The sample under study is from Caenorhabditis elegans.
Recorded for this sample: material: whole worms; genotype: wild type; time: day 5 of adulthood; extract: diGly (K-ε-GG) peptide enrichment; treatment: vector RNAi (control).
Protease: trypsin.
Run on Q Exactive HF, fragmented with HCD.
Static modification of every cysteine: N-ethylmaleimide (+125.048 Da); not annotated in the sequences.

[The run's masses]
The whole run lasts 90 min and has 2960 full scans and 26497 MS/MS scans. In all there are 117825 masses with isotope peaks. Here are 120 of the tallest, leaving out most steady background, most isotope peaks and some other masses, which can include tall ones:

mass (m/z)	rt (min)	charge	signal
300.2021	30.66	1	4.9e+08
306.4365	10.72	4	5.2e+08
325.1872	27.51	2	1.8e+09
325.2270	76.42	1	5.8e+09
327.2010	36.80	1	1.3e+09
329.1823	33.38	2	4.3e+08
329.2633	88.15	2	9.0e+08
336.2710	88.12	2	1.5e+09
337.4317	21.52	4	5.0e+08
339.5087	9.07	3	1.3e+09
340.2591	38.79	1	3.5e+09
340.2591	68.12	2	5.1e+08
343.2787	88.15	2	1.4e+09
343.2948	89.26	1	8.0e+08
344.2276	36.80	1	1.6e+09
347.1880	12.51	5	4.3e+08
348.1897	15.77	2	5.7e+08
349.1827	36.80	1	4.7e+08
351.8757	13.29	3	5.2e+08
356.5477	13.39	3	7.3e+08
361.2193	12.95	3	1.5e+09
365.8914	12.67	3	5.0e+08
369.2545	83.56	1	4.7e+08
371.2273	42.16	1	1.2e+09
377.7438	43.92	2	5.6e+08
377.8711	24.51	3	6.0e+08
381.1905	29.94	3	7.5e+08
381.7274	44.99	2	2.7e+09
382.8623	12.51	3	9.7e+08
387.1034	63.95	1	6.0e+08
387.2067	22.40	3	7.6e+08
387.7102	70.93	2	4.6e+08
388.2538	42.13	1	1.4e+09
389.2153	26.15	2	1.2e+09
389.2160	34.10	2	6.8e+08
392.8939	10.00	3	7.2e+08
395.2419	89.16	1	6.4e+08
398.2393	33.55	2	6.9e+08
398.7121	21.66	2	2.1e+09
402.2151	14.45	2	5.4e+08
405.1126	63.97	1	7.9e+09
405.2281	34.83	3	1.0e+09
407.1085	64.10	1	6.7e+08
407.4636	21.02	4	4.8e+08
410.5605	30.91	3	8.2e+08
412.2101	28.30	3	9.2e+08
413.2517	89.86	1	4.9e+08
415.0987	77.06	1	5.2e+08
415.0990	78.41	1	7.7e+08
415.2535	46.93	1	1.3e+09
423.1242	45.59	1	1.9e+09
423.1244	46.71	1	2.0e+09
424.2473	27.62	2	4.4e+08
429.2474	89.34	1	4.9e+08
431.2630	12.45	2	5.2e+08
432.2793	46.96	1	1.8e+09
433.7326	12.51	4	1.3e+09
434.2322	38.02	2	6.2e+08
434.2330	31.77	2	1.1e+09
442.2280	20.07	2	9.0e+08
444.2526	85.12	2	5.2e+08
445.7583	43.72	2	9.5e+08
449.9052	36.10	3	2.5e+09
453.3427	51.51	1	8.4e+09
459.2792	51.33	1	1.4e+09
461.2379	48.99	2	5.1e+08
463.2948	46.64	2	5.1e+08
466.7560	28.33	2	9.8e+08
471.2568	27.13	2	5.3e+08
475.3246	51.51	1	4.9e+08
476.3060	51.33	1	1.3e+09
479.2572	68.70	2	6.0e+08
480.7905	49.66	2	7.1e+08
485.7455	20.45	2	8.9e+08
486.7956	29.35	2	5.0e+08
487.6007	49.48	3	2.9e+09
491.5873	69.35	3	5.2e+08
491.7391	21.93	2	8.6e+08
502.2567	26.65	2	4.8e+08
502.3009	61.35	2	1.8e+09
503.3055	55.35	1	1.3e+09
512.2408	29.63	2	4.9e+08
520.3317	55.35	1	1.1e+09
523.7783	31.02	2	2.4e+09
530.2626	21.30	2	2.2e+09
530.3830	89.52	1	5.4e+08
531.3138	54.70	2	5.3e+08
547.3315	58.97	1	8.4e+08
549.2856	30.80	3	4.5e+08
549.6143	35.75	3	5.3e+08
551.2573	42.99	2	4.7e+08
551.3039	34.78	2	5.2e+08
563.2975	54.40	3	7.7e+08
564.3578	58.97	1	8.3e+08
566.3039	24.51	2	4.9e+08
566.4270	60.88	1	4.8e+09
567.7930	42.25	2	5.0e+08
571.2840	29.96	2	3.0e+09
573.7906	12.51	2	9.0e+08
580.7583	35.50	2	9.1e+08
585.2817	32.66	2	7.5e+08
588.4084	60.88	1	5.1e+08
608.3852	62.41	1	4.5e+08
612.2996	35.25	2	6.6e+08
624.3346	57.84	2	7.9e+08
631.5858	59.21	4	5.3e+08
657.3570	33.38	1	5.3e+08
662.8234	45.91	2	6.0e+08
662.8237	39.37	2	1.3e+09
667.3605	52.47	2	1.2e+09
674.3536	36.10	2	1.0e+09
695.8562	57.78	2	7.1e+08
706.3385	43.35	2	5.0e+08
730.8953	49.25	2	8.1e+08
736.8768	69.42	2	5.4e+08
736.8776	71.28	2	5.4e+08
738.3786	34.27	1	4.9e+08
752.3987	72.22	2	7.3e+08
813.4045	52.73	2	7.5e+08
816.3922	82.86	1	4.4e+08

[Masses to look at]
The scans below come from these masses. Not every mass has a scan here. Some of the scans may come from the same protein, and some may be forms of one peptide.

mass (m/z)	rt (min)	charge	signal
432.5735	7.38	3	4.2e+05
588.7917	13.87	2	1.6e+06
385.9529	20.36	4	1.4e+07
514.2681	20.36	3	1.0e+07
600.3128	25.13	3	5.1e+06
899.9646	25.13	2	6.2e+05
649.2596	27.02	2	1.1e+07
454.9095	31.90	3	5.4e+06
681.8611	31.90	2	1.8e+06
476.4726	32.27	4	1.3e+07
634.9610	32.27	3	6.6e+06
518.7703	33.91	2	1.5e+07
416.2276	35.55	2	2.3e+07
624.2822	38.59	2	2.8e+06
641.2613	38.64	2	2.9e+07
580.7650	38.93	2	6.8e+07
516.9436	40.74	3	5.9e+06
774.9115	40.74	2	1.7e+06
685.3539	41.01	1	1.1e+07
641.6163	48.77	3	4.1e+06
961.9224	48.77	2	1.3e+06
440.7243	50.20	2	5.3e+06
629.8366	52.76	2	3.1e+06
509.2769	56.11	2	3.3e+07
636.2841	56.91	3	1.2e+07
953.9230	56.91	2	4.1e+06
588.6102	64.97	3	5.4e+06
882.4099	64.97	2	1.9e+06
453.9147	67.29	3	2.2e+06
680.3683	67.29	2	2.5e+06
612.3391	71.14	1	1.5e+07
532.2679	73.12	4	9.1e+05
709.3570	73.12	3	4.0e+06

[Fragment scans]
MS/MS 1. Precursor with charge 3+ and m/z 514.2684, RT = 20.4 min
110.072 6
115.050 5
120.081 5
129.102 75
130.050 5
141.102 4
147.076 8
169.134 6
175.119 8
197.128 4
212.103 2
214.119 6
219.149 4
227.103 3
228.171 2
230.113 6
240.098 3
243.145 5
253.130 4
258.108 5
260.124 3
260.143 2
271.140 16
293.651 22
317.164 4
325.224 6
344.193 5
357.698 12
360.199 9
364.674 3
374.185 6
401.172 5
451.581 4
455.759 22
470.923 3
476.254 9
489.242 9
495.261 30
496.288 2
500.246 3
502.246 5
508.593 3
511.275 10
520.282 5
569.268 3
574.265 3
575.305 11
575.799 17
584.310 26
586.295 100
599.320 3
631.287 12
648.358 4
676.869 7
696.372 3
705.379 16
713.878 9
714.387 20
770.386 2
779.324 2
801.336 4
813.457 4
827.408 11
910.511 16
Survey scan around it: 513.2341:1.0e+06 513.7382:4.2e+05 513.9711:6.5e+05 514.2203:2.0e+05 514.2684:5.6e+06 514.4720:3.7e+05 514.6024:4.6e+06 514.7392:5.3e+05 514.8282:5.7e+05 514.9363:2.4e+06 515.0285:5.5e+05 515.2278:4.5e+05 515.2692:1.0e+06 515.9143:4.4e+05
Marked peaks: y1 at 175.12, y3 at 360.20, y4 at 489.24, y5 at 586.30, y5^2 at 293.65, y6 at 714.39, y6^2 at 357.70, y7 at 813.46, y8 at 910.51, y8^2 at 455.76, y9^2 at 520.28, y10^2 at 584.31, y11^2 at 705.38, b2 at 374.19, b3 at 502.25, b4 at 631.29, b5^2 at 364.67, b6 at 827.41, y5-NH3 at 569.27, y6-H2O at 696.37, y9-H2O^2 at 511.28, y10-H2O^2 at 575.31, y10-NH3^2 at 575.80, p-NH3^3 at 508.59, internal PV-CO at 169.13, internal PV at 197.13, internal EP at 227.10, internal VK at 228.17, internal QE-CO at 230.11, internal QE-H2O at 240.10, internal QE at 258.11, internal PVK at 325.22, internal K[GG]QE at 500.25
Best candidate: MK[GG]QEPVKPEQGR 99%
From: Ras-like GTP-binding protein rhoA (rho-1, Q22038)

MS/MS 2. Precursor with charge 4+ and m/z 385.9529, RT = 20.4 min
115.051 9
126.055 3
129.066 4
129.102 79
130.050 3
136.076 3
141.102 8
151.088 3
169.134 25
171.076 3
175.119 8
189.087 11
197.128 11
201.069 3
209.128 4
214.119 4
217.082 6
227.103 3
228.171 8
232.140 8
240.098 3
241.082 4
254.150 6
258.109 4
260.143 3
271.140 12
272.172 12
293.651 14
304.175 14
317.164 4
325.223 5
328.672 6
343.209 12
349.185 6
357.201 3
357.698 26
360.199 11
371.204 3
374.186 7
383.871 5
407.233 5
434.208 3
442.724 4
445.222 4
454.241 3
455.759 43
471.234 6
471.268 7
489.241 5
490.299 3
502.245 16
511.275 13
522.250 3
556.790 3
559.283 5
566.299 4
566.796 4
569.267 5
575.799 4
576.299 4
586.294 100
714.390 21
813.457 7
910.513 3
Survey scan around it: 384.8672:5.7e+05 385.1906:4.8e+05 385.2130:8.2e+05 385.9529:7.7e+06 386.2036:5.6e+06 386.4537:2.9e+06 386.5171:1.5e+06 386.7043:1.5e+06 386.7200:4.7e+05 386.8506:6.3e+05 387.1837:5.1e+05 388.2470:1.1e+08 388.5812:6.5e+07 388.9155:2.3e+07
Same neutral mass as scan 1, at another charge and at about the same time. Shared peaks include that scan's y4, y5, y5^2, y6, y6^2, y7, y8 and y8^2.
Marked peaks: y1 at 175.12, y2 at 232.14, y3 at 360.20, y4 at 489.24, y5 at 586.29, y5^2 at 293.65, y6 at 714.39, y6^2 at 357.70, y7 at 813.46, y7^2 at 407.23, y8 at 910.51, y8^2 at 455.76, y8^3 at 304.18, b2 at 374.19, b3 at 502.25, y4-H2O at 471.23, y5-NH3 at 569.27, y6-NH3^2 at 349.19, y9-H2O^2 at 511.28, y10-NH3^2 at 575.80, internal PV-CO at 169.13, internal PV at 197.13, internal EP at 227.10, internal VK at 228.17, internal QE-H2O at 240.10, internal QE at 258.11, internal PVK at 325.22, internal K[GG]Q-CO at 343.21, internal K[GG]Q at 371.20, y10-NH3^2 M+1 at 576.30
Best candidate: MK[GG]QEPVKPEQGR 99%
From: Ras-like GTP-binding protein rhoA (rho-1, Q22038)

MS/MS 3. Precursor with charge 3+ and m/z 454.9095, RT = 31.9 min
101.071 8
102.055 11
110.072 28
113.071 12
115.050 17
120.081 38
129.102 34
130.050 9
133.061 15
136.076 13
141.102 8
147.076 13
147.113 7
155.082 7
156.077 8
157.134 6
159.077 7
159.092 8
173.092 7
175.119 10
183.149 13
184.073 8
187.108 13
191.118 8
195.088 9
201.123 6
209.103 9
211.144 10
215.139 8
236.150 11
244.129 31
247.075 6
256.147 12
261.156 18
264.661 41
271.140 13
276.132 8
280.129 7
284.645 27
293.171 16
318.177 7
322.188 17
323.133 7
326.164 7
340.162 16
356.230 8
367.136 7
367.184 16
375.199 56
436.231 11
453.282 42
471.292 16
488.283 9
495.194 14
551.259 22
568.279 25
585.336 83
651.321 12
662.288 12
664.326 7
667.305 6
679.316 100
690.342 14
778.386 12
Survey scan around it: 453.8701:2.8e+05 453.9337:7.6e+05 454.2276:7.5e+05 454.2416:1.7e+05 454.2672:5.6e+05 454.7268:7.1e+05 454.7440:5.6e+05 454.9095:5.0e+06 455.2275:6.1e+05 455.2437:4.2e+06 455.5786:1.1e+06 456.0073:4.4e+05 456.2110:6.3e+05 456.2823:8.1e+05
Marked peaks: y1 at 133.06, y2 at 375.20, y3 at 488.28, y4 at 585.34, y4^2 at 293.17, b3 at 322.19, b4 at 436.23, b5 at 551.26, b5^2 at 276.13, b6 at 679.32, b6^2 at 340.16, b7 at 778.39, y1-H2O at 115.05, b6-NH3 at 662.29, a2 at 157.13, a6 at 651.32, internal HND at 367.14, internal PLK[GG] at 453.28, internal HNDQ at 495.19, immonium Q at 101.07, immonium H at 110.07
Best candidate: ALHNDQVPLK[GG]N 99%
From: Ig-like domain-containing protein (zig-11, Q9BPN5)

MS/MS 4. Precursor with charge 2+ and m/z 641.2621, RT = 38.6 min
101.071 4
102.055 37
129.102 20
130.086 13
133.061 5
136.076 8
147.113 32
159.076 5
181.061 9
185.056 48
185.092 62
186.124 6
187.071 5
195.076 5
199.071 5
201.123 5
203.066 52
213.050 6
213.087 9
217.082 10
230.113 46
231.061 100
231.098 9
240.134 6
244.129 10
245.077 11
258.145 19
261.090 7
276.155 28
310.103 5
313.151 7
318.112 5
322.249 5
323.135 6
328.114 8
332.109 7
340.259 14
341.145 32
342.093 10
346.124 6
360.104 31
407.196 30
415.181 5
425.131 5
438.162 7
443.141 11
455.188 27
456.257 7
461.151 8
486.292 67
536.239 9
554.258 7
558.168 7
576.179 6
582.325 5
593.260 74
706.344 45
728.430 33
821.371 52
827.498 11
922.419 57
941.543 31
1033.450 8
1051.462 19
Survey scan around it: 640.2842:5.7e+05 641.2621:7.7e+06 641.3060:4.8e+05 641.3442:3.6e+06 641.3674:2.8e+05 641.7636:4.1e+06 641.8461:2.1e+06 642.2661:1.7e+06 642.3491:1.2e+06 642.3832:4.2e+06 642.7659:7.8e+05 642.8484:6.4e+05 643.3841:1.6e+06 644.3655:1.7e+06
Marked peaks: y1 at 147.11, y2 at 276.16, y3 at 407.20, y4 at 536.24, y5 at 593.26, y6 at 706.34, y7 at 821.37, y8 at 922.42, y9 at 1051.46, b2 at 231.06, b3 at 360.10, b4 at 461.15, b5 at 576.18, y1-H2O at 129.10, y1-NH3 at 130.09, y2-H2O at 258.15, y9-H2O at 1033.45, b2-H2O at 213.05, b3-H2O at 342.09, b4-H2O at 443.14, b5-H2O at 558.17, a2 at 203.07, a3 at 332.11, internal GE-CO at 159.08, internal GE at 187.07, internal TD-H2O at 199.07, internal ET-H2O at 213.09, internal TD at 217.08, internal ET at 231.10, internal DE at 245.08, internal EM at 261.09, internal GEM at 318.11, internal DET-H2O at 328.11, internal DET at 346.12, internal DLGE at 415.18, immonium E at 102.06
Best candidate: DDETDLGEMEK 99%
From: Probable elongation factor 1-beta/1-delta 2 (eef-1B.2, Q9U2H9) (or a close relative)

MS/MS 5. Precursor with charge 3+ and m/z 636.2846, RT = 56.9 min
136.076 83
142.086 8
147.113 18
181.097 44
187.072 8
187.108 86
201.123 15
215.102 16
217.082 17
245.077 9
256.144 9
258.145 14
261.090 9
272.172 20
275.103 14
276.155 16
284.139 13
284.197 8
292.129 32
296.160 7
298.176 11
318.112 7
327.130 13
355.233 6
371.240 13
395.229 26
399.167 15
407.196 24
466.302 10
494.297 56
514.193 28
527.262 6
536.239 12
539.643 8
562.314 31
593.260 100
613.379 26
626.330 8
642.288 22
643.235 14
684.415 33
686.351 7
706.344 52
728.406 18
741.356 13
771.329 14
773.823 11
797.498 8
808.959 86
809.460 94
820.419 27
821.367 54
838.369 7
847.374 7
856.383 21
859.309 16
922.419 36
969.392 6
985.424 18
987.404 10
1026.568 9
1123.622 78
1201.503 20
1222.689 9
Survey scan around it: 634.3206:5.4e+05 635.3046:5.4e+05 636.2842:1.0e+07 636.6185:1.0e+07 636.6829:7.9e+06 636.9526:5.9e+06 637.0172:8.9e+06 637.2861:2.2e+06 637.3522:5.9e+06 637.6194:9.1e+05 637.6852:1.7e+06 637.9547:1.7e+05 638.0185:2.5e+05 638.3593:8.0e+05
Compared with scan 4, the neutral mass is about 625.32 Da heavier. The peaks in common include scan 4's y1, y2, y3, y4, y5, y6, y7 and y8. Shifted by that mass: scan 4's b2 to 856.38 (b7 here), b3 to 985.42 (b8 here), b5 to 1201.50 (b10 here).
Marked peaks: y1 at 147.11, y2 at 276.16, y3 at 407.20, y4 at 536.24, y5 at 593.26, y6 at 706.34, y7 at 821.37, y8 at 922.42, b2 at 215.10, b5 at 626.33, b6 at 741.36, b7 at 856.38, b8 at 985.42, b10 at 1201.50, y2-H2O at 258.15, y13-H2O^2 at 773.82, b7-H2O at 838.37, a2 at 187.11, internal GEM at 318.11, internal PWD at 399.17, internal PWDD at 514.19, internal KPWD at 527.26, internal PWDDE at 643.24
Best candidate: DVKPWDDETDLGEMEK 99%
From: Probable elongation factor 1-beta/1-delta 2 (eef-1B.2, Q9U2H9) (or a close relative)

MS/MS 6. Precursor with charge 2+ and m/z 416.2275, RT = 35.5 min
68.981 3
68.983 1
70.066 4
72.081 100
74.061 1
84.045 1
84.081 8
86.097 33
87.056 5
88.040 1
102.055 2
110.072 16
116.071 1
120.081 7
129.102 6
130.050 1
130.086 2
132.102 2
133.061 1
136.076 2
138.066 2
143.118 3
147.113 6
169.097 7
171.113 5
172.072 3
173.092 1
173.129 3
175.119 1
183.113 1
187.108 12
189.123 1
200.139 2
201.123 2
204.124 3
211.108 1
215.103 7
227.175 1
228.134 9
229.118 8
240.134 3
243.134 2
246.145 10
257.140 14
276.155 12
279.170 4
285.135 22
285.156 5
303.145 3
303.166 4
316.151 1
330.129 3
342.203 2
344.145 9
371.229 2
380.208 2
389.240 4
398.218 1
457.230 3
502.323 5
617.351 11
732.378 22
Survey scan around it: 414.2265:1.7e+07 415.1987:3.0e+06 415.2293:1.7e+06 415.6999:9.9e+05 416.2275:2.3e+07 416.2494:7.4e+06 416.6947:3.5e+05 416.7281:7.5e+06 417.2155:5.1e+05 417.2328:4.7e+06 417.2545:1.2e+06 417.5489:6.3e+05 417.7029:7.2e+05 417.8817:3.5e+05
Marked peaks: y1 at 147.11, y2 at 276.16, y3 at 389.24, y4 at 502.32, y5 at 617.35, y6 at 732.38, b2 at 215.10, b3 at 330.13, y1-H2O at 129.10, y1-NH3 at 130.09, y3-H2O at 371.23, a2 at 187.11, internal DL-CO at 201.12, internal LI at 227.18, internal DL at 229.12, internal IE at 243.13, internal DLI at 342.20, internal DDL at 344.15, internal DDLI at 457.23, immonium V at 72.08, immonium E-H2O at 84.05, immonium K-NH3 at 84.08, immonium L/I at 86.10, immonium D at 88.04, immonium E at 102.06
Best candidate: VDDLIEK 98%
From: Probable elongation factor 1-beta/1-delta 2 (eef-1B.2, Q9U2H9) (or a close relative)

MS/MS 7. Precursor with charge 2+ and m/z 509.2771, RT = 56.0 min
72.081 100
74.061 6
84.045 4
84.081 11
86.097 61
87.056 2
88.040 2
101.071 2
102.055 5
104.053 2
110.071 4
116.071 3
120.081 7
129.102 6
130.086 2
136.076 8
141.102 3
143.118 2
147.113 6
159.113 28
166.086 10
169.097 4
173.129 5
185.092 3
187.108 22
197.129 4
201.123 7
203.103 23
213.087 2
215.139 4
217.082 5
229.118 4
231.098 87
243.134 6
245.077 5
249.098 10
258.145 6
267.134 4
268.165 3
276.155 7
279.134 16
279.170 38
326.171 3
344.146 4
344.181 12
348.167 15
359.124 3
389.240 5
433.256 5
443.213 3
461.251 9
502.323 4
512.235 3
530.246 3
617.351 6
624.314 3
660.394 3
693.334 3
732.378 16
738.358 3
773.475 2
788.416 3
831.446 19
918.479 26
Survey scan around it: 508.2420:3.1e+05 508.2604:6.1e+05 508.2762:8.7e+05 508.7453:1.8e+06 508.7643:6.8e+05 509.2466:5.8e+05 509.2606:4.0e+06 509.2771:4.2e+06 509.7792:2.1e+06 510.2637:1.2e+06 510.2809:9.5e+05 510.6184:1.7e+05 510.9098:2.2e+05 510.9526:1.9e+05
Compared with scan 6, this peptide measures about 186.10 Da heavier. Recurring here: that scan's y1, y2, y3, y4, y5 and y6.
Marked peaks: y1 at 147.11, y2 at 276.16, y3 at 389.24, y4 at 502.32, y5 at 617.35, y6 at 732.38, y7 at 831.45, y8 at 918.48, b2 at 187.11, y1-H2O at 129.10, y1-NH3 at 130.09, y2-H2O at 258.15, b2-H2O at 169.10, b3-H2O at 268.17, a2 at 159.11, internal DL-CO at 201.12, internal IE-CO at 215.14, internal DL at 229.12, internal IE at 243.13, internal DDL at 344.15, internal VDDL at 443.21, immonium V at 72.08, immonium E-H2O at 84.05, immonium K-NH3 at 84.08, immonium L/I at 86.10, immonium D at 88.04, immonium E at 102.06
Best candidate: VSVDDLIEK 99%
From: Probable elongation factor 1-beta/1-delta 2 (eef-1B.2, Q9U2H9) (or a close relative)

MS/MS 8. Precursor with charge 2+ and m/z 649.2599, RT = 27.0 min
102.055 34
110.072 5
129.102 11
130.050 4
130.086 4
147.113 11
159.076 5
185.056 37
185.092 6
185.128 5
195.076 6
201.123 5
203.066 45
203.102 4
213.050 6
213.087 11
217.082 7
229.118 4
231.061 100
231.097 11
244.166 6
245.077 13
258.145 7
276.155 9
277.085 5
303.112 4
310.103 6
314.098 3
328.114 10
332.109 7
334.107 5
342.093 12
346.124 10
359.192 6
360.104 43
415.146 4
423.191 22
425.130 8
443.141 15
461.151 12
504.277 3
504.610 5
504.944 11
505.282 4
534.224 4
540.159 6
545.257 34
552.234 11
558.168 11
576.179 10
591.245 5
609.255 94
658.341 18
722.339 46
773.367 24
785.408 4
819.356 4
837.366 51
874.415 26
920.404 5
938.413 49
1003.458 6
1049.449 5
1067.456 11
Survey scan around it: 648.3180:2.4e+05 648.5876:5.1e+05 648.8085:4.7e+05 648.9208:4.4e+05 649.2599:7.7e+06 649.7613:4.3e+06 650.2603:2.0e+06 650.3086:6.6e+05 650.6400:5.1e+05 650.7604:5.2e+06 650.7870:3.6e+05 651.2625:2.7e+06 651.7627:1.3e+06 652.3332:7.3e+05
Against scan 4, this peptide measures about 16.00 Da heavier. Recurring here: that scan's b2, b3, b4, b5, y1 and y2. Shifted by that mass: that scan's y3 to 423.19, y4 to 552.23, y5 to 609.26, y6 to 722.34, y7 to 837.37.
Marked peaks: y1 at 147.11, y2 at 276.16, y3 at 423.19, y4 at 552.23, y5 at 609.26, y6 at 722.34, y7 at 837.37, y8 at 938.41, y9 at 1067.46, b2 at 231.06, b3 at 360.10, b4 at 461.15, b5 at 576.18, y1-H2O at 129.10, y1-NH3 at 130.09, y2-H2O at 258.15, y3-CH4SO at 359.19, y4-H2O at 534.22, y5-CH4SO at 545.26, y5-H2O at 591.25, y6-CH4SO at 658.34, y7-CH4SO at 773.37, y7-H2O at 819.36, y8-CH4SO at 874.42, y8-H2O at 920.40, y9-CH4SO at 1003.46, y9-H2O at 1049.45, b2-H2O at 213.05, b3-H2O at 342.09, b4-H2O at 443.14, b5-H2O at 558.17, a2 at 203.07, a3 at 332.11, internal DL-CO at 201.12, internal ET-CO at 203.10, internal ET-H2O at 213.09, internal TD at 217.08, internal DL at 229.12, internal ET at 231.10, internal DE at 245.08, internal EM[Oxidation] at 277.09, internal DET-H2O at 328.11, internal GEM[Oxidation] at 334.11, internal DET at 346.12, immonium E at 102.06
Best candidate: DDETDLGEM[Oxidation]EK 99%
From: Probable elongation factor 1-beta/1-delta 2 (eef-1B.2, Q9U2H9) (or a close relative)

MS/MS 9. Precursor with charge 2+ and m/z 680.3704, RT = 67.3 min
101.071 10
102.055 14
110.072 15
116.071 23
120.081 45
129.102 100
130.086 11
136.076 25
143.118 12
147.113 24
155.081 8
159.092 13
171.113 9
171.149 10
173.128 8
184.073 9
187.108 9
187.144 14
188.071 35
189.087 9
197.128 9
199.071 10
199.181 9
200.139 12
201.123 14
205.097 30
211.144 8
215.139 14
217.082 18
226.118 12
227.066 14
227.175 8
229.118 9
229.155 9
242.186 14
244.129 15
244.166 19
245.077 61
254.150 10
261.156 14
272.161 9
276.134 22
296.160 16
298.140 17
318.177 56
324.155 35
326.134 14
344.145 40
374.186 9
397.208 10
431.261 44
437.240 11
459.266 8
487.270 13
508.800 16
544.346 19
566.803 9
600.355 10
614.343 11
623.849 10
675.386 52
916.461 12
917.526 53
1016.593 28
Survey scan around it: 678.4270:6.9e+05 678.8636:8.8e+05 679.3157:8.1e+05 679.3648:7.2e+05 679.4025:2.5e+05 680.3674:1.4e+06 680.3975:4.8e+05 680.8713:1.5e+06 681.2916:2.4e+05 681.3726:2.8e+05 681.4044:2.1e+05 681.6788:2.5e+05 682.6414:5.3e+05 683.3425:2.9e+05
Marked peaks: y1 at 147.11, y2 at 261.16, y3 at 318.18, y4 at 431.26, y5 at 544.35, y6 at 675.39, y7 at 917.53, y7^2 at 459.27, y8 at 1016.59, y8^2 at 508.80, b2 at 245.08, b3 at 344.15, y1-H2O at 129.10, y1-NH3 at 130.09, y2-NH3 at 244.13, b2-H2O at 227.07, b3-H2O at 326.13, a1 at 102.06, a2 at 217.08, internal LG-CO at 143.12, internal LG at 171.11, internal IL-CO at 199.18, internal IL at 227.18, internal K[GG]M at 374.19, internal K[GG]MI at 487.27, internal K[GG]MIL at 600.36
Best candidate: EDVVK[GG]MILGNK 99%
From: Ras-related protein Rab-10 (rab-10, Q94148)

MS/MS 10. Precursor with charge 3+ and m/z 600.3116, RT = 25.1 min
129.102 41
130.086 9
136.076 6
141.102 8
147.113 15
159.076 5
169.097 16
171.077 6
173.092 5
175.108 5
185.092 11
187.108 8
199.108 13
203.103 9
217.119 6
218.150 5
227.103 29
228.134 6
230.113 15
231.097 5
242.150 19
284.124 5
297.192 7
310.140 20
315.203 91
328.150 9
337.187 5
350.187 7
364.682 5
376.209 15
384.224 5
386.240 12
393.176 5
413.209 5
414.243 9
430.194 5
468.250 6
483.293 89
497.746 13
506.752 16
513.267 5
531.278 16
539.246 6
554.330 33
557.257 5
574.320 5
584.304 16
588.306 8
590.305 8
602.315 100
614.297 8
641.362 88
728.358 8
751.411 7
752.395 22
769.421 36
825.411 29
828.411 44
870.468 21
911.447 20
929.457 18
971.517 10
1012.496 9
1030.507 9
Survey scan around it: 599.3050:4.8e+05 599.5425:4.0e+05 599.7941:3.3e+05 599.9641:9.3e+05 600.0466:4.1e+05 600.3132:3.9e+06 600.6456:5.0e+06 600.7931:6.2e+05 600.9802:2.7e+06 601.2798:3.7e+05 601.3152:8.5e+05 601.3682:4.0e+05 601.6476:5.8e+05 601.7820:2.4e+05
Marked peaks: y1 at 147.11, y2 at 218.15, y3 at 315.20, y4 at 386.24, y5 at 483.29, y5^2 at 242.15, y6 at 554.33, y7 at 641.36, y8 at 769.42, y9 at 870.47, y10 at 971.52, b5 at 531.28, b6 at 602.32, b7^2 at 350.19, b8 at 828.41, b9 at 929.46, b10 at 1030.51, y1-H2O at 129.10, y1-NH3 at 130.09, y3-H2O at 297.19, y8-H2O at 751.41, y8-NH3 at 752.40, y8-H2O^2 at 376.21, y12-H2O^2 at 590.31, b5-H2O at 513.27, b6-H2O at 584.30, b9-H2O at 911.45, b10-H2O at 1012.50, b10-H2O^2 at 506.75, b12-H2O^2 at 614.30, a6 at 574.32, internal AP-CO at 141.10, internal SA at 159.08, internal AP at 169.10, internal TA at 173.09, internal TT-CO at 175.11, internal TT-H2O at 185.09, internal PE-CO at 199.11, internal TT at 203.10, internal PE at 227.10, internal TQ at 230.11, internal TE at 231.10, internal PET-H2O at 310.14, internal PET at 328.15, internal APAP at 337.19, internal PETTQ at 557.26
Best candidate: KTETAAPETTQSAPAPAK 99%
From: CUE domain-containing protein (CELE_Y71F9AL.9, Q9N4I3)

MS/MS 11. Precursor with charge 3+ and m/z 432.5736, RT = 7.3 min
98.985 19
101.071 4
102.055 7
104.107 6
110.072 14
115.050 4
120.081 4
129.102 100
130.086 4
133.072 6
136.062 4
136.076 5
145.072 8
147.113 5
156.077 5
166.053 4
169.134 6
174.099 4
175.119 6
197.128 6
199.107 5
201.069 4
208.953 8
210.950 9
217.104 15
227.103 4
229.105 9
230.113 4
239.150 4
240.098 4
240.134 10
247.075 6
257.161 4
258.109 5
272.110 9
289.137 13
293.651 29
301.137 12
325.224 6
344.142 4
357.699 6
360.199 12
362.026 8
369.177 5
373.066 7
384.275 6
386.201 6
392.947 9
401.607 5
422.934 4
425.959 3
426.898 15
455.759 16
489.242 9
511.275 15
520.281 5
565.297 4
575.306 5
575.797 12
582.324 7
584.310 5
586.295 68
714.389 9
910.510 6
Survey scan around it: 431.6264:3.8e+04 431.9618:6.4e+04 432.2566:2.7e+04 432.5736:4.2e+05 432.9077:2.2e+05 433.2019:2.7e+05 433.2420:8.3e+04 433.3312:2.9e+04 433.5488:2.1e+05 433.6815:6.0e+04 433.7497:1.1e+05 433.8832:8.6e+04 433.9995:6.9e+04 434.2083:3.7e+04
Compared with scan 2, this peptide measures about 245.08 Da lighter. The peaks in common include that scan's y3, y4, y5, y5^2, y6, y6^2, y8 and y8^2. Moved by the same mass: that scan's b3 to 257.16 (b2 here).
Marked peaks: y1 at 175.12, y3 at 360.20, y4 at 489.24, y5 at 586.30, y5^2 at 293.65, y6 at 714.39, y6^2 at 357.70, y8 at 910.51, y8^2 at 455.76, y9^2 at 520.28, y10^2 at 584.31, b2 at 257.16, b3 at 386.20, b5 at 582.32, y9-H2O^2 at 511.28, y10-H2O^2 at 575.31, y10-NH3^2 at 575.80, b2-H2O at 239.15, b2-NH3 at 240.13, b2-H2O^2 at 120.08, b3-NH3 at 369.18, b5-NH3 at 565.30, p-NH3^3 at 426.90, internal PV-CO at 169.13, internal PV at 197.13, internal EP-CO at 199.11, internal EP at 227.10, internal QE-CO at 230.11, internal QE-H2O at 240.10, internal QE at 258.11, internal PVK at 325.22, immonium Q at 101.07, immonium E at 102.06
Best candidate: KQEPVKPEQGR 99%
From: Ras-like GTP-binding protein rhoA (rho-1, Q22038)

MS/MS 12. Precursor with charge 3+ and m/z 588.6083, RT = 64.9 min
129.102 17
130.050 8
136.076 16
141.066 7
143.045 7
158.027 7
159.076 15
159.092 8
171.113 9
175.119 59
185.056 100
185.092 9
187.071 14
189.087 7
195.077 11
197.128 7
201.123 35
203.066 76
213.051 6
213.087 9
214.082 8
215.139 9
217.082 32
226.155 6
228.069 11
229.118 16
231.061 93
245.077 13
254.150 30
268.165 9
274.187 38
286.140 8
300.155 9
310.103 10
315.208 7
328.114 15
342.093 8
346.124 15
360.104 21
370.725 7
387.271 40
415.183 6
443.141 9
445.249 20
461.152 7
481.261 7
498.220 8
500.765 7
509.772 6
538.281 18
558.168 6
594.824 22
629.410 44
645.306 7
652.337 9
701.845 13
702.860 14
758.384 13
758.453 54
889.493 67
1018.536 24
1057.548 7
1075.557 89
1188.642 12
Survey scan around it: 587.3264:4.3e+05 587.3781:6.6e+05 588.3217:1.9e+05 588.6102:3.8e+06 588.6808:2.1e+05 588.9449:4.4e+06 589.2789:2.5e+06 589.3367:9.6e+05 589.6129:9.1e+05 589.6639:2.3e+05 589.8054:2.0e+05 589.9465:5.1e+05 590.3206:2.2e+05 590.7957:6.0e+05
Relative to scan 4, this peptide measures about 482.29 Da heavier. The peaks in common include that scan's b2, b3 and b4. Shifted by that mass: that scan's y1 to 629.41 (y4 here), y2 to 758.45 (y5 here), y3 to 889.49 (y6 here), y4 to 1018.54 (y7 here), y5 to 1075.56 (y8 here).
Marked peaks: y1 at 175.12, y2 at 274.19, y3 at 387.27, y4 at 629.41, y4^2 at 315.21, y5 at 758.45, y6 at 889.49, y6^2 at 445.25, y7 at 1018.54, y7^2 at 509.77, y8 at 1075.56, y8^2 at 538.28, y9 at 1188.64, y9^2 at 594.82, y10^2 at 652.34, y11^2 at 702.86, b2 at 231.06, b3 at 360.10, b4 at 461.15, y5-H2O^2 at 370.73, y7-H2O^2 at 500.77, y8-H2O at 1057.55, y12-H2O^2 at 758.38, b2-H2O at 213.05, b3-H2O at 342.09, b4-H2O at 443.14, b5-H2O at 558.17, a2 at 203.07, internal GE-CO at 159.08, internal LG at 171.11, internal GE at 187.07, internal TD-CO at 189.09, internal DL-CO at 201.12, internal TD at 217.08, internal DL at 229.12, internal DE at 245.08, internal DLG at 286.14, internal LGE at 300.16, internal DET-H2O at 328.11, internal DET at 346.12, internal DLGE at 415.18
Best candidate: DDETDLGEMEK[GG]LVR 99%
From: Probable elongation factor 1-beta/1-delta 2 (eef-1B.2, Q9U2H9) (or a close relative)

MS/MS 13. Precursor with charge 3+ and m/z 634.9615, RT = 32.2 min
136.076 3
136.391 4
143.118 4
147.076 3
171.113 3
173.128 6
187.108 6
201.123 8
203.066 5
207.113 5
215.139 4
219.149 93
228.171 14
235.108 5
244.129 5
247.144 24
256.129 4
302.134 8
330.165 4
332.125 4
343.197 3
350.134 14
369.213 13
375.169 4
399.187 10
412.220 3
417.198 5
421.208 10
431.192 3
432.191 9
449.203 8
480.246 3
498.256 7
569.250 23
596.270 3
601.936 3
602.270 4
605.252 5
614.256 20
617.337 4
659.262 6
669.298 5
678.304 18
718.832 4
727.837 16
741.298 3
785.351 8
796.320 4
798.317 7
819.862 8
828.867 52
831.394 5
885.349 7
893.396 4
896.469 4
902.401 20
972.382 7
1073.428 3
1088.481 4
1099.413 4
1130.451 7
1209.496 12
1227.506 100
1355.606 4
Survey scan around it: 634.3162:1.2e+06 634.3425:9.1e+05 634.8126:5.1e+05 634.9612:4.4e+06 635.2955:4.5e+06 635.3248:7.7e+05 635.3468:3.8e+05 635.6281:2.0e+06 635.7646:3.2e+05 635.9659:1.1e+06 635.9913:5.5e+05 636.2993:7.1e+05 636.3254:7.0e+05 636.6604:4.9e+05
Marked peaks: y2 at 375.17, y3 at 432.19, y4 at 569.25, y6 at 741.30, y7 at 798.32, y8 at 885.35, y9 at 972.38, y10 at 1073.43, y11 at 1130.45, y12 at 1227.51, y12^2 at 614.26, y13 at 1355.61, y13^2 at 678.30, y14^2 at 727.84, y15^2 at 785.35, y16^2 at 828.87, y17^2 at 902.40, y17^3 at 601.94, b2 at 247.14, b4 at 449.20, y12-H2O at 1209.50, y12-H2O^2 at 605.25, y13-H2O^2 at 669.30, y14-H2O^2 at 718.83, y16-H2O^2 at 819.86, y17-H2O^2 at 893.40, b4-H2O at 431.19, a2 at 219.15, a4 at 421.21, internal SD at 203.07, internal FS-CO at 207.11, internal VK at 228.17, internal FS at 235.11, internal PGT at 256.13, internal SDV at 302.13, internal FSD-H2O at 332.13, internal DVK at 343.20, internal FSD at 350.13, y17^3 M+1 at 602.27
Best candidate: VFSDVKPGTSSGGDHGCK 99%
From: Probable elongation factor 1-beta/1-delta 2 (eef-1B.2, Q9U2H9)

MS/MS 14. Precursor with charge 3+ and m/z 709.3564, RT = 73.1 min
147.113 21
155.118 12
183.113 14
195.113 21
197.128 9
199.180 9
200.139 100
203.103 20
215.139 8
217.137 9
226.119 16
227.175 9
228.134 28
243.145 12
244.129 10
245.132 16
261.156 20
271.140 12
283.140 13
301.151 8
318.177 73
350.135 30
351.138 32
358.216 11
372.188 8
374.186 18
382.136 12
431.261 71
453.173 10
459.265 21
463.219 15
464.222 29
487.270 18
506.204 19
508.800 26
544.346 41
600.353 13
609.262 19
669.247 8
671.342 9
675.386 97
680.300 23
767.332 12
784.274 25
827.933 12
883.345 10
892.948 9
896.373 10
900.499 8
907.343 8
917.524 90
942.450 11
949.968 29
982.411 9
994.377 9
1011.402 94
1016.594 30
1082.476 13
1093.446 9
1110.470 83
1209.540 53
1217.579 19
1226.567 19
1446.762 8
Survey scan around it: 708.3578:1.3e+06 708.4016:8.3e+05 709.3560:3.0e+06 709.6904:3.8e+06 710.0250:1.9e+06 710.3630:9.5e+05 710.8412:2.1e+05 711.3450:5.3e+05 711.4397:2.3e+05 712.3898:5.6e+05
Against scan 9, this peptide measures about 766.32 Da heavier. Recurring here: scan 9's y3, y4, y5, y6, y7, y7^2, y8 and y8^2. Moved by the same mass: scan 9's b2 to 1011.40 (b9 here), b3 to 1110.47 (b10 here).
Marked peaks: y1 at 147.11, y2 at 261.16, y3 at 318.18, y4 at 431.26, y5 at 544.35, y6 at 675.39, y7 at 917.52, y7^2 at 459.27, y8 at 1016.59, y8^2 at 508.80, y12 at 1446.76, y14^2 at 827.93, y16^2 at 949.97, y17^3 at 671.34, b2 at 228.13, b5 at 609.26, b6 at 680.30, b7 at 767.33, b8 at 896.37, b9 at 1011.40, b9^2 at 506.20, b10 at 1110.47, b11 at 1209.54, y2-H2O at 243.15, y2-NH3 at 244.13, y3-NH3 at 301.15, y7-NH3 at 900.50, b9-NH3 at 994.38, b10-NH3 at 1093.45, a2 at 200.14, a10 at 1082.48, internal IL-CO at 199.18, internal MI-CO at 217.14, internal IL at 227.18, internal MI at 245.13, internal MIL at 358.22, internal K[GG]M at 374.19, internal DEH at 382.14, internal DEHA at 453.17, internal K[GG]MI at 487.27, internal K[GG]MIL at 600.35
Best candidate: NIDEHASEDVVK[GG]MILGNK 99%
From: Ras-related protein Rab-10 (rab-10, Q94148)

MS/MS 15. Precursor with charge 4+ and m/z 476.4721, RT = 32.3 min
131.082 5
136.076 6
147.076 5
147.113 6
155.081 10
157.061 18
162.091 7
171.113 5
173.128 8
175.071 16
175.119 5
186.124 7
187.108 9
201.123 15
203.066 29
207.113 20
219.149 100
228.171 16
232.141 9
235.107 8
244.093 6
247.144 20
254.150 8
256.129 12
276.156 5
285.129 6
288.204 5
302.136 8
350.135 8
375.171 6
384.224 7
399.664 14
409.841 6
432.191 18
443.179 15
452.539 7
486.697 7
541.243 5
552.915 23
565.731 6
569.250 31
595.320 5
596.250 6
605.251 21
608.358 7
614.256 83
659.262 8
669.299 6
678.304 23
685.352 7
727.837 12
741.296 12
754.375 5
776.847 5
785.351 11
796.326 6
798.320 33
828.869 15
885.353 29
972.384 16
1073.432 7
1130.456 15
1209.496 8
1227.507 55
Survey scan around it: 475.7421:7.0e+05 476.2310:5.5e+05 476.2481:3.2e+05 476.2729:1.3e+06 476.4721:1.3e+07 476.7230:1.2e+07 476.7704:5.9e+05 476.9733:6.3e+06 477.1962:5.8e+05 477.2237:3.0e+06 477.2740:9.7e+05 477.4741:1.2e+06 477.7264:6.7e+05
Same neutral mass as scan 13, in a different charge state and at about the same time. The peaks in common include that scan's y10, y11, y12, y12^2, y13^2, y14^2, y15^2 and y16^2.
Marked peaks: y1 at 147.11, y2 at 375.17, y3 at 432.19, y4 at 569.25, y4^2 at 285.13, y6 at 741.30, y7 at 798.32, y7^2 at 399.66, y8 at 885.35, y8^2 at 443.18, y9 at 972.38, y9^2 at 486.70, y10 at 1073.43, y11 at 1130.46, y11^2 at 565.73, y12 at 1227.51, y12^2 at 614.26, y12^3 at 409.84, y13^2 at 678.30, y13^3 at 452.54, y14^2 at 727.84, y15^2 at 785.35, y16^2 at 828.87, y16^3 at 552.92, b2 at 247.14, y12-H2O at 1209.50, y12-H2O^2 at 605.25, y13-H2O^2 at 669.30, a2 at 219.15, internal SS-CO at 147.08, internal PG at 155.08, internal SS-H2O at 157.06, internal SS at 175.07, internal SD at 203.07, internal FS-CO at 207.11, internal VK at 228.17, internal FS at 235.11, internal PGT at 256.13, internal SDV at 302.14, internal FSD at 350.14, internal KPGT at 384.22
Best candidate: VFSDVKPGTSSGGDHGCK 99%
From: Probable elongation factor 1-beta/1-delta 2 (eef-1B.2, Q9U2H9)

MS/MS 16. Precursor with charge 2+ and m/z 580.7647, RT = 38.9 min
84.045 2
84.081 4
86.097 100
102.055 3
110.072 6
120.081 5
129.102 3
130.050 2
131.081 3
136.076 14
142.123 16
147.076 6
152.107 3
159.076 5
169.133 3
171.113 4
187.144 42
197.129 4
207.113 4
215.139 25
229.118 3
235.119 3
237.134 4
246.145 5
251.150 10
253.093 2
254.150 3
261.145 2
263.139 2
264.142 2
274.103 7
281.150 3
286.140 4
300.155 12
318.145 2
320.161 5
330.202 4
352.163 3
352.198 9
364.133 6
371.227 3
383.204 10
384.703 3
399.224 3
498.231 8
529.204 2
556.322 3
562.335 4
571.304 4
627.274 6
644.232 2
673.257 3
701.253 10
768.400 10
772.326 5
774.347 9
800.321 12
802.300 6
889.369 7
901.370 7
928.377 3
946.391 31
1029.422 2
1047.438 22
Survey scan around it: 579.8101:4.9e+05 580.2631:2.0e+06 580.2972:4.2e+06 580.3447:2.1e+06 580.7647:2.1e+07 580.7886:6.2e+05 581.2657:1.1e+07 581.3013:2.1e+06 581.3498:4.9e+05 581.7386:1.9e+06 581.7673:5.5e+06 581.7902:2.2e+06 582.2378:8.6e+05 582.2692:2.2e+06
Marked peaks: y1 at 147.08, y2 at 246.15, y3 at 383.20, y4 at 498.23, y5 at 627.27, y6 at 774.35, y7 at 889.37, y8 at 946.39, y9 at 1047.44, b2 at 215.14, y1-NH3 at 130.05, y2-NH3 at 229.12, y8-H2O at 928.38, y9-H2O at 1029.42, b2-H2O at 197.13, b3-H2O at 254.15, a2 at 187.14, internal TG-CO at 131.08, internal TG at 159.08, internal HV at 237.13, internal DH at 253.09, internal TGD at 274.10, internal DHV at 352.16, internal FEDH at 529.20, immonium E-H2O at 84.05, immonium L/I at 86.10, immonium E at 102.06, immonium H at 110.07, immonium F at 120.08
Best candidate: ITGDFEDHVQ 99%
From: Probable elongation factor 1-beta/1-delta 2 (eef-1B.2, Q9U2H9) (or a close relative)

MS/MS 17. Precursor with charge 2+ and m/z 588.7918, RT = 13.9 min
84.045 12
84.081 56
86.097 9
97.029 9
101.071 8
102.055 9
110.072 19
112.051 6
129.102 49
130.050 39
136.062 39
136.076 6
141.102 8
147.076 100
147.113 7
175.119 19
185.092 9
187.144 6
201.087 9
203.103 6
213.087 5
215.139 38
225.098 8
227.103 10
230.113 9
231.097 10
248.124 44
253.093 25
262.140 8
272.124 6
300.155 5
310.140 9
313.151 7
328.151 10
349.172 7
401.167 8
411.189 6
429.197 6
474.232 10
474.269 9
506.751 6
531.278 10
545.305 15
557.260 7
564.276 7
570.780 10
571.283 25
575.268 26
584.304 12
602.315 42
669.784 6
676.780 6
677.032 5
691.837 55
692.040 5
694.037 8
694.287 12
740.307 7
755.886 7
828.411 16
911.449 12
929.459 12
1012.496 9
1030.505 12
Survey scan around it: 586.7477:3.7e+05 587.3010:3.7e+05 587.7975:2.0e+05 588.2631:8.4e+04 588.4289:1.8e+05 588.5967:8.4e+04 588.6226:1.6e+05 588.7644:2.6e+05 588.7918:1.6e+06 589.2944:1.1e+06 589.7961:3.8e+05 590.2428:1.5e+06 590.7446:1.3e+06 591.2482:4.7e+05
Compared with scan 10, this peptide measures about 622.34 Da lighter. Recurring here: scan 10's b5, b6, b8, b9 and b10. Moved by the same mass: scan 10's y8 to 147.08 (y1 here), y9 to 248.12 (y2 here), y10 to 349.17 (y3 here).
Marked peaks: y1 at 147.08, y2 at 248.12, y3 at 349.17, y5 at 575.27, b5 at 531.28, b6 at 602.32, b8 at 828.41, b9 at 929.46, b10 at 1030.51, y1-NH3 at 130.05, y2-H2O at 230.11, y2-NH3 at 231.10, y5-H2O at 557.26, b6-H2O at 584.30, b9-H2O at 911.45, b10-H2O at 1012.50, b10-H2O^2 at 506.75, internal PET-H2O at 310.14, internal PET at 328.15, internal PETT at 429.20, immonium E-H2O at 84.05, immonium K-NH3 at 84.08, immonium Q at 101.07, immonium E at 102.06
Best candidate: KTETAAPETTQ 99%
From: CUE domain-containing protein (CELE_Y71F9AL.9, Q9N4I3)

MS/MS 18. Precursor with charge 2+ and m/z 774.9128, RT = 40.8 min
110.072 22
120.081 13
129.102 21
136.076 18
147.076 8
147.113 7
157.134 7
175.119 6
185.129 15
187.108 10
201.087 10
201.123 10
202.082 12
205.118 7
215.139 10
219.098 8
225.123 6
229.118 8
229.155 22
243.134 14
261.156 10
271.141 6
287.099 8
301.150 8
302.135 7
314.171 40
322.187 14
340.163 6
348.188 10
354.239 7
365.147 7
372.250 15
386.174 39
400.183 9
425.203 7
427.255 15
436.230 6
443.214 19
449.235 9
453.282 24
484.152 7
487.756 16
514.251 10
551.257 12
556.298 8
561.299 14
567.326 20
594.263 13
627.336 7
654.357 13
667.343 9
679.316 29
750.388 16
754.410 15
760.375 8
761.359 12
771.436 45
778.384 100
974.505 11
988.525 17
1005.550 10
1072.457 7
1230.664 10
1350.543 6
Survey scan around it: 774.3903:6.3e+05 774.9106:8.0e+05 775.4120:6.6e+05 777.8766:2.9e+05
Relative to scan 3, this peptide measures about 186.10 Da heavier. Recurring here: that scan's b3, b4, b5, b6, b6^2 and b7. Shifted by that mass: that scan's y2 to 561.30 (y4 here), y4 to 771.44 (y6 here).
Marked peaks: y2 at 205.12, y4 at 561.30, y6 at 771.44, b2 at 185.13, b3 at 322.19, b4 at 436.23, b5 at 551.26, b6 at 679.32, b6^2 at 340.16, b7 at 778.38, b9 at 988.53, b10 at 1230.66, y2-H2O at 187.11, y3-H2O at 301.15, y3-NH3 at 302.14, y6-NH3 at 754.41, b7-H2O at 760.38, b7-NH3 at 761.36, a2 at 157.13, a7 at 750.39, internal NS at 202.08, internal PLK[GG] at 453.28, internal PLK[GG]N at 567.33, internal PLK[GG]NS at 654.36, immonium H at 110.07
Best candidate: ALHNDQVPLK[GG]NSV 99%
From: Ig-like domain-containing protein (zig-11, Q9BPN5)

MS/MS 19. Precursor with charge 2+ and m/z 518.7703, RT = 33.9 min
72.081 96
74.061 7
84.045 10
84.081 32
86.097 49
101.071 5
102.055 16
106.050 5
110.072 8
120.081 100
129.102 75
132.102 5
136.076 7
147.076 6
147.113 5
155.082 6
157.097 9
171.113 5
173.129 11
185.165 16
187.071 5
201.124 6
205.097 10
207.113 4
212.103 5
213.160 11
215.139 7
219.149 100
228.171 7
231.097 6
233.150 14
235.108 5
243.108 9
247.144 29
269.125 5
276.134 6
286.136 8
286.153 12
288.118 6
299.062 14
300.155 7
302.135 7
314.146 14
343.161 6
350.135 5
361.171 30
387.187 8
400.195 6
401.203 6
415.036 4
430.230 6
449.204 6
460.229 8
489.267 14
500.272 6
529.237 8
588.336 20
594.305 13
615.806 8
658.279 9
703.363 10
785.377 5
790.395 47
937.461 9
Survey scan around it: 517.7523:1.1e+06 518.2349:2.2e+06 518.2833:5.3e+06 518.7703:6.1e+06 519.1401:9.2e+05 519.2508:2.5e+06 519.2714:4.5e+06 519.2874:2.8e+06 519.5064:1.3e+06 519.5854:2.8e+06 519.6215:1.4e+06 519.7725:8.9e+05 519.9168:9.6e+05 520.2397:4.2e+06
Relative to scan 15, the neutral mass is about 866.33 Da lighter. Shared peaks include that scan's b2. Shifted by that mass: scan 15's y9 to 106.05 (y1 here), y12 to 361.17 (y4 here).
Marked peaks: y1 at 106.05, y4 at 361.17, y5 at 489.27, y6 at 588.34, y7 at 703.36, y8 at 790.40, y9 at 937.46, b2 at 247.14, b4 at 449.20, y4-H2O at 343.16, y8-NH3^2 at 387.19, y9-H2O^2 at 460.23, a2 at 219.15, internal PG at 155.08, internal FS-CO at 207.11, internal VK at 228.17, internal FS at 235.11, internal SDV at 302.14, internal FSD at 350.14, internal SDVK at 430.23, immonium V at 72.08, immonium T at 74.06, immonium K-NH3 at 84.08, immonium F at 120.08
Best candidate: VFSDVKPGTS 99%
From: Probable elongation factor 1-beta/1-delta 2 (eef-1B.2, Q9U2H9)

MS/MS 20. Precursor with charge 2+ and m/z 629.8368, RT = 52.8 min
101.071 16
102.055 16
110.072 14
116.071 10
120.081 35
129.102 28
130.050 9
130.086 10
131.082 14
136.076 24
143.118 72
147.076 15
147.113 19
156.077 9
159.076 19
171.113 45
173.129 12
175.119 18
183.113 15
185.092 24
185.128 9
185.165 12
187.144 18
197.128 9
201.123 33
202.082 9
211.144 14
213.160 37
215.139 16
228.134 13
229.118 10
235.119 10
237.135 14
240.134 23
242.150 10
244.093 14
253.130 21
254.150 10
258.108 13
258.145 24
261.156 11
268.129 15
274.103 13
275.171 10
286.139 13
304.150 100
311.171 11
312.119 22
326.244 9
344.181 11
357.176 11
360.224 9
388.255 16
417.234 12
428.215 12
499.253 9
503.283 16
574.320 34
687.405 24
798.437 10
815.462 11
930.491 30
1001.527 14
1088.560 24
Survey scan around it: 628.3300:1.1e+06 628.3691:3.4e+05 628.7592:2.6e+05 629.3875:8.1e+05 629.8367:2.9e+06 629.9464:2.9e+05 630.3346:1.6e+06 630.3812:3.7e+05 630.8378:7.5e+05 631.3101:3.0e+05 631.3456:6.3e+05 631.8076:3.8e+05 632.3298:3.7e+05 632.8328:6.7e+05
Marked peaks: y1 at 147.11, y2 at 275.17, y3 at 388.26, y4 at 503.28, y5 at 574.32, y6 at 687.41, y7 at 815.46, y8 at 930.49, y9 at 1001.53, y10 at 1088.56, b2 at 171.11, b3 at 258.15, y1-H2O at 129.10, y1-NH3 at 130.09, y7-NH3 at 798.44, b3-H2O at 240.13, b4-H2O at 311.17, a2 at 143.12, internal SAD at 274.10, internal DQL at 357.18, internal ADQL at 428.22, immonium Q at 101.07
Best candidate: GLSADQLADLQK 99%
From: CUE domain-containing protein (CELE_Y71F9AL.9, Q9N4I3)

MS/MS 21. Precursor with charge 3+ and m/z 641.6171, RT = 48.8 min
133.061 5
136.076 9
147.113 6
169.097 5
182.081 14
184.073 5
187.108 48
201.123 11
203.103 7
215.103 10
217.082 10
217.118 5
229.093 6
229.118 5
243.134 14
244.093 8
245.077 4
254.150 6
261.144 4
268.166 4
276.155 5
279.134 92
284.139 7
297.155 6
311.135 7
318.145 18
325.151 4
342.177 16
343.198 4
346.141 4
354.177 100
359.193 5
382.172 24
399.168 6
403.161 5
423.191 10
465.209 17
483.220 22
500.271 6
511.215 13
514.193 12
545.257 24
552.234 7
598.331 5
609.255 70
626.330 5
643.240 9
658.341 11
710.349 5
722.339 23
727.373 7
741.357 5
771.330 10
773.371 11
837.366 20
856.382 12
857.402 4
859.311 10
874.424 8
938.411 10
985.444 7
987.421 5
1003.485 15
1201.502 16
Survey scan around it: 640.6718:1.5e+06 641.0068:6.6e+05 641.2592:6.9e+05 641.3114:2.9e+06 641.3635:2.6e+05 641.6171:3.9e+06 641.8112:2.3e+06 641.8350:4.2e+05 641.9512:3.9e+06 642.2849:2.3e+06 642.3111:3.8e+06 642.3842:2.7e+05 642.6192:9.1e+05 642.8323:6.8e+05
Relative to scan 5, this peptide measures about 16.00 Da heavier. The peaks in common include that scan's b2, b5, b6, b7, b10, y1 and y2. Moved by the same mass: that scan's y3 to 423.19, y4 to 552.23, y5 to 609.26, y6 to 722.34, y7 to 837.37.
Marked peaks: y1 at 147.11, y2 at 276.16, y3 at 423.19, y4 at 552.23, y5 at 609.26, y6 at 722.34, y7 at 837.37, y8 at 938.41, b2 at 215.10, b3 at 343.20, b5 at 626.33, b6 at 741.36, b7 at 856.38, b10 at 1201.50, y3-CH4SO at 359.19, y5-CH4SO at 545.26, y6-CH4SO at 658.34, y7-CH4SO at 773.37, a2 at 187.11, a5 at 598.33, internal PWD at 399.17, internal PWDD at 514.19, internal PWDDE at 643.24
Best candidate: DVKPWDDETDLGEM[Oxidation]EK 99%
From: Probable elongation factor 1-beta/1-delta 2 (eef-1B.2, Q9U2H9) (or a close relative)

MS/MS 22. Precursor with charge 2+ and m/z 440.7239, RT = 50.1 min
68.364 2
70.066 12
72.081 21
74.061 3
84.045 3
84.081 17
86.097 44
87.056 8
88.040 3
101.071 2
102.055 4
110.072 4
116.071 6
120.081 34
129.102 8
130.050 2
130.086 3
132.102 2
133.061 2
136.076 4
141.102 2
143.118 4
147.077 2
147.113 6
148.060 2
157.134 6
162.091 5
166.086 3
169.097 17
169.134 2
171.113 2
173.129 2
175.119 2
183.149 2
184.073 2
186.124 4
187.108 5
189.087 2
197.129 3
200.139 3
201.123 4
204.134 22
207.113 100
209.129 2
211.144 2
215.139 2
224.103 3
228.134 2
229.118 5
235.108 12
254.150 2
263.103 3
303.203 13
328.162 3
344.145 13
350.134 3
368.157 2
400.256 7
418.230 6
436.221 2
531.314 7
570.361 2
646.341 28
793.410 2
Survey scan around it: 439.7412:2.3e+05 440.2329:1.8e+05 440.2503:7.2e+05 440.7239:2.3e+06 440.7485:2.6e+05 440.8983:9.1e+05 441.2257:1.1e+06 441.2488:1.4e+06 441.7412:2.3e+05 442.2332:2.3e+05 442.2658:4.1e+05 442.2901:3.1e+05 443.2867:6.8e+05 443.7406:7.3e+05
Marked peaks: y1 at 147.11, y2 at 204.13, y3 at 303.20, y4 at 418.23, y5 at 531.31, y6 at 646.34, y7 at 793.41, b2 at 235.11, b3 at 350.13, y1-H2O at 129.10, y1-NH3 at 130.09, y2-H2O at 186.12, y2-NH3 at 187.11, a2 at 207.11, internal DL-CO at 201.12, internal DL at 229.12, internal FD at 263.10, internal DLD at 344.15, immonium V at 72.08, immonium K-NH3 at 84.08, immonium L/I at 86.10, immonium D at 88.04, immonium F at 120.08
Best candidate: SFDLDVGK 99%
From: CUE domain-containing protein (CELE_Y71F9AL.9, Q9N4I3)

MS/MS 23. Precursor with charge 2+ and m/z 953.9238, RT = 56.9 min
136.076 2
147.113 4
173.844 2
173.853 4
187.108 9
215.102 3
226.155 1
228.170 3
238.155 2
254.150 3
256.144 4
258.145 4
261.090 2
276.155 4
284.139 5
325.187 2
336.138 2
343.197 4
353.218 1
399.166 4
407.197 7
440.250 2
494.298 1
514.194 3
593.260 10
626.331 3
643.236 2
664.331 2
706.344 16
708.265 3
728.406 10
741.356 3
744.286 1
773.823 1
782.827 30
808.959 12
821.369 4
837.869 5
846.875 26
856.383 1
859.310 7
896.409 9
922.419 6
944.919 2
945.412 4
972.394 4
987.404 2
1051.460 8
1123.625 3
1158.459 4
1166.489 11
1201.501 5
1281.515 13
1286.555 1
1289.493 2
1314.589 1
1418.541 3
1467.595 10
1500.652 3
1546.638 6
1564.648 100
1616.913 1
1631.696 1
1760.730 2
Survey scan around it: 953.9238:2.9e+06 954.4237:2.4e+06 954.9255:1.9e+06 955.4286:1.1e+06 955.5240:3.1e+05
Same neutral mass as scan 5, in a different charge state and at about the same time. The peaks in common include scan 5's b10, y1, y2, y3, y5, y6, y7 and y8.
Marked peaks: y1 at 147.11, y2 at 276.16, y3 at 407.20, y5 at 593.26, y6 at 706.34, y7 at 821.37, y8 at 922.42, y9 at 1051.46, y10 at 1166.49, y11 at 1281.52, y12 at 1467.60, y13 at 1564.65, y13^2 at 782.83, y14^2 at 846.88, y15^2 at 896.41, b2 at 215.10, b3 at 343.20, b4 at 440.25, b5 at 626.33, b6 at 741.36, b7 at 856.38, b10 at 1201.50, b11 at 1314.59, b13 at 1500.65, b14 at 1631.70, b15 at 1760.73, y2-H2O at 258.15, y13-H2O at 1546.64, y13-H2O^2 at 773.82, y14-H2O^2 at 837.87, b3-H2O at 325.19, a2 at 187.11, p-H2O^2 at 944.92, p-NH3^2 at 945.41, internal KP at 226.16, internal VK at 228.17, internal PW-CO at 256.14, internal EM at 261.09, internal PW at 284.14, internal PWD at 399.17, internal PWDD at 514.19, internal PWDDE at 643.24, internal PWDDET at 744.29
Best candidate: DVKPWDDETDLGEMEK 99%
From: Probable elongation factor 1-beta/1-delta 2 (eef-1B.2, Q9U2H9) (or a close relative)

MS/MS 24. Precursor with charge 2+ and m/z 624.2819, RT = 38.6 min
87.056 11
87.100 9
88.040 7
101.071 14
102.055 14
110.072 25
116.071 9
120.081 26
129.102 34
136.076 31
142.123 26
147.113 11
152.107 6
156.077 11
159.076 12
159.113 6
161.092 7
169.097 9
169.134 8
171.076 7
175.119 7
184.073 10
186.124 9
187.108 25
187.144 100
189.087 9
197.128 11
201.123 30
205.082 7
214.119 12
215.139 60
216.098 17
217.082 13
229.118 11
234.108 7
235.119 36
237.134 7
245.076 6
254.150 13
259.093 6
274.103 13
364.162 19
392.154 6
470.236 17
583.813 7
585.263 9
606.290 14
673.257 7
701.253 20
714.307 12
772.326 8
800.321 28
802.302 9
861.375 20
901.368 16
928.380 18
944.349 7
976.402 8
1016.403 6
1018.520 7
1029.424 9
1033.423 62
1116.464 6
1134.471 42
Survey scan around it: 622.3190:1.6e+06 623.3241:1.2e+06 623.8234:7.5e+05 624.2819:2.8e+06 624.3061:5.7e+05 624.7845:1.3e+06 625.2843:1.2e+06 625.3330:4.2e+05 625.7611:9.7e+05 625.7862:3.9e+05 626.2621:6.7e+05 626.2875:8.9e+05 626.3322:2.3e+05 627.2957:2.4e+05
Compared with scan 16, the neutral mass is about 87.03 Da heavier. Recurring here: that scan's b2. Moved by the same mass: scan 16's y1 to 234.11 (y2 here), y3 to 470.24 (y4 here), y4 to 585.26 (y5 here), y5 to 714.31 (y6 here), y6 to 861.38 (y7 here).
Marked peaks: y2 at 234.11, y4 at 470.24, y5 at 585.26, y6 at 714.31, y7 at 861.38, y8 at 976.40, y9 at 1033.42, y10 at 1134.47, b2 at 215.14, y1-H2O at 88.04, y2-H2O at 216.10, y2-NH3 at 217.08, y9-NH3 at 1016.40, y10-H2O at 1116.46, b2-H2O at 197.13, b3-H2O at 254.15, a2 at 187.14, internal TG at 159.08, internal HV at 237.13, internal ED at 245.08, internal TGD at 274.10, immonium Q at 101.07, immonium E at 102.06, immonium H at 110.07, immonium F at 120.08
Best candidate: ITGDFEDHVQS 99%
From: Probable elongation factor 1-beta/1-delta 2 (eef-1B.2, Q9U2H9) (or a close relative)

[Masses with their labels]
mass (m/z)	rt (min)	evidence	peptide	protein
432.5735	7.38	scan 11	KQEPVKPEQGR	rho-1
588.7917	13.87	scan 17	KTETAAPETTQ	CUE domain-containing protein (Q9N4I3)
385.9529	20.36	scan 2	MK[GG]QEPVKPEQGR	rho-1
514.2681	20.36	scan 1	MK[GG]QEPVKPEQGR	rho-1
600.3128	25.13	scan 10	KTETAAPETTQSAPAPAK	CUE domain-containing protein (Q9N4I3)
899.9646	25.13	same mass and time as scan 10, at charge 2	KTETAAPETTQSAPAPAK	CUE domain-containing protein (Q9N4I3)
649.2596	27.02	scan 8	DDETDLGEM[Oxidation]EK	eef-1B.2 (or a close relative)
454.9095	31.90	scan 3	ALHNDQVPLK[GG]N	zig-11
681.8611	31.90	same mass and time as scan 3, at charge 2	ALHNDQVPLK[GG]N	zig-11
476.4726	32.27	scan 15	VFSDVKPGTSSGGDHGCK	eef-1B.2
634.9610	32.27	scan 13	VFSDVKPGTSSGGDHGCK	eef-1B.2
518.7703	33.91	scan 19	VFSDVKPGTS	eef-1B.2
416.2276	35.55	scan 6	VDDLIEK	eef-1B.2 (or a close relative)
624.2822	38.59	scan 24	ITGDFEDHVQS	eef-1B.2 (or a close relative)
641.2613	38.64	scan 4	DDETDLGEMEK	eef-1B.2 (or a close relative)
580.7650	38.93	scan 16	ITGDFEDHVQ	eef-1B.2 (or a close relative)
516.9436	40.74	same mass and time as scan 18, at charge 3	ALHNDQVPLK[GG]NSV	zig-11
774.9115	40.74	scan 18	ALHNDQVPLK[GG]NSV	zig-11
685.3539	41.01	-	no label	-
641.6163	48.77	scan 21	DVKPWDDETDLGEM[Oxidation]EK	eef-1B.2 (or a close relative)
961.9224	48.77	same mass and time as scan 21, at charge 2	DVKPWDDETDLGEM[Oxidation]EK	eef-1B.2 (or a close relative)
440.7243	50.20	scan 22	SFDLDVGK	CUE domain-containing protein (Q9N4I3)
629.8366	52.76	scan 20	GLSADQLADLQK	CUE domain-containing protein (Q9N4I3)
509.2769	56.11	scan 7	VSVDDLIEK	eef-1B.2 (or a close relative)
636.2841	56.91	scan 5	DVKPWDDETDLGEMEK	eef-1B.2 (or a close relative)
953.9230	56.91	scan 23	DVKPWDDETDLGEMEK	eef-1B.2 (or a close relative)
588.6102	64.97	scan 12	DDETDLGEMEK[GG]LVR	eef-1B.2 (or a close relative)
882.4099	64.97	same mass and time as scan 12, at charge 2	DDETDLGEMEK[GG]LVR	eef-1B.2 (or a close relative)
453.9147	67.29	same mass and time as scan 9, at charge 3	EDVVK[GG]MILGNK	rab-10
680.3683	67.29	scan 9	EDVVK[GG]MILGNK	rab-10
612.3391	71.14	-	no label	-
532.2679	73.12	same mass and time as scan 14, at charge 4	NIDEHASEDVVK[GG]MILGNK	rab-10
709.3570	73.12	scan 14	NIDEHASEDVVK[GG]MILGNK	rab-10

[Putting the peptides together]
- Scans 1, 2 and 11: 2 peptides of Ras-like GTP-binding protein rhoA (rho-1, Q22038). These scans cover residues 134-145 of its 192 residues.
- Scans 3 and 18: 2 peptides of Ig-like domain-containing protein (zig-11, Q9BPN5). These scans cover residues 292-304 of its 304 residues.
- Scans 4, 5, 6, 7, 8, 12, 13, 15, 16, 19, 21, 23 and 24: 9 peptides of Probable elongation factor 1-beta/1-delta 2 (eef-1B.2, Q9U2H9). These scans cover residues 33-50, 182-200 and 235-254 of its 263 residues. 7 of the peptides could also come from a close relative.
- Scans 9 and 14: 2 peptides of Ras-related protein Rab-10 (rab-10, Q94148). These scans cover residues 106-123 of its 201 residues.
- Scans 10, 17, 20 and 22: 4 peptides of CUE domain-containing protein (CELE_Y71F9AL.9, Q9N4I3). These scans cover residues 36-43, 80-97 and 248-259 of its 314 residues.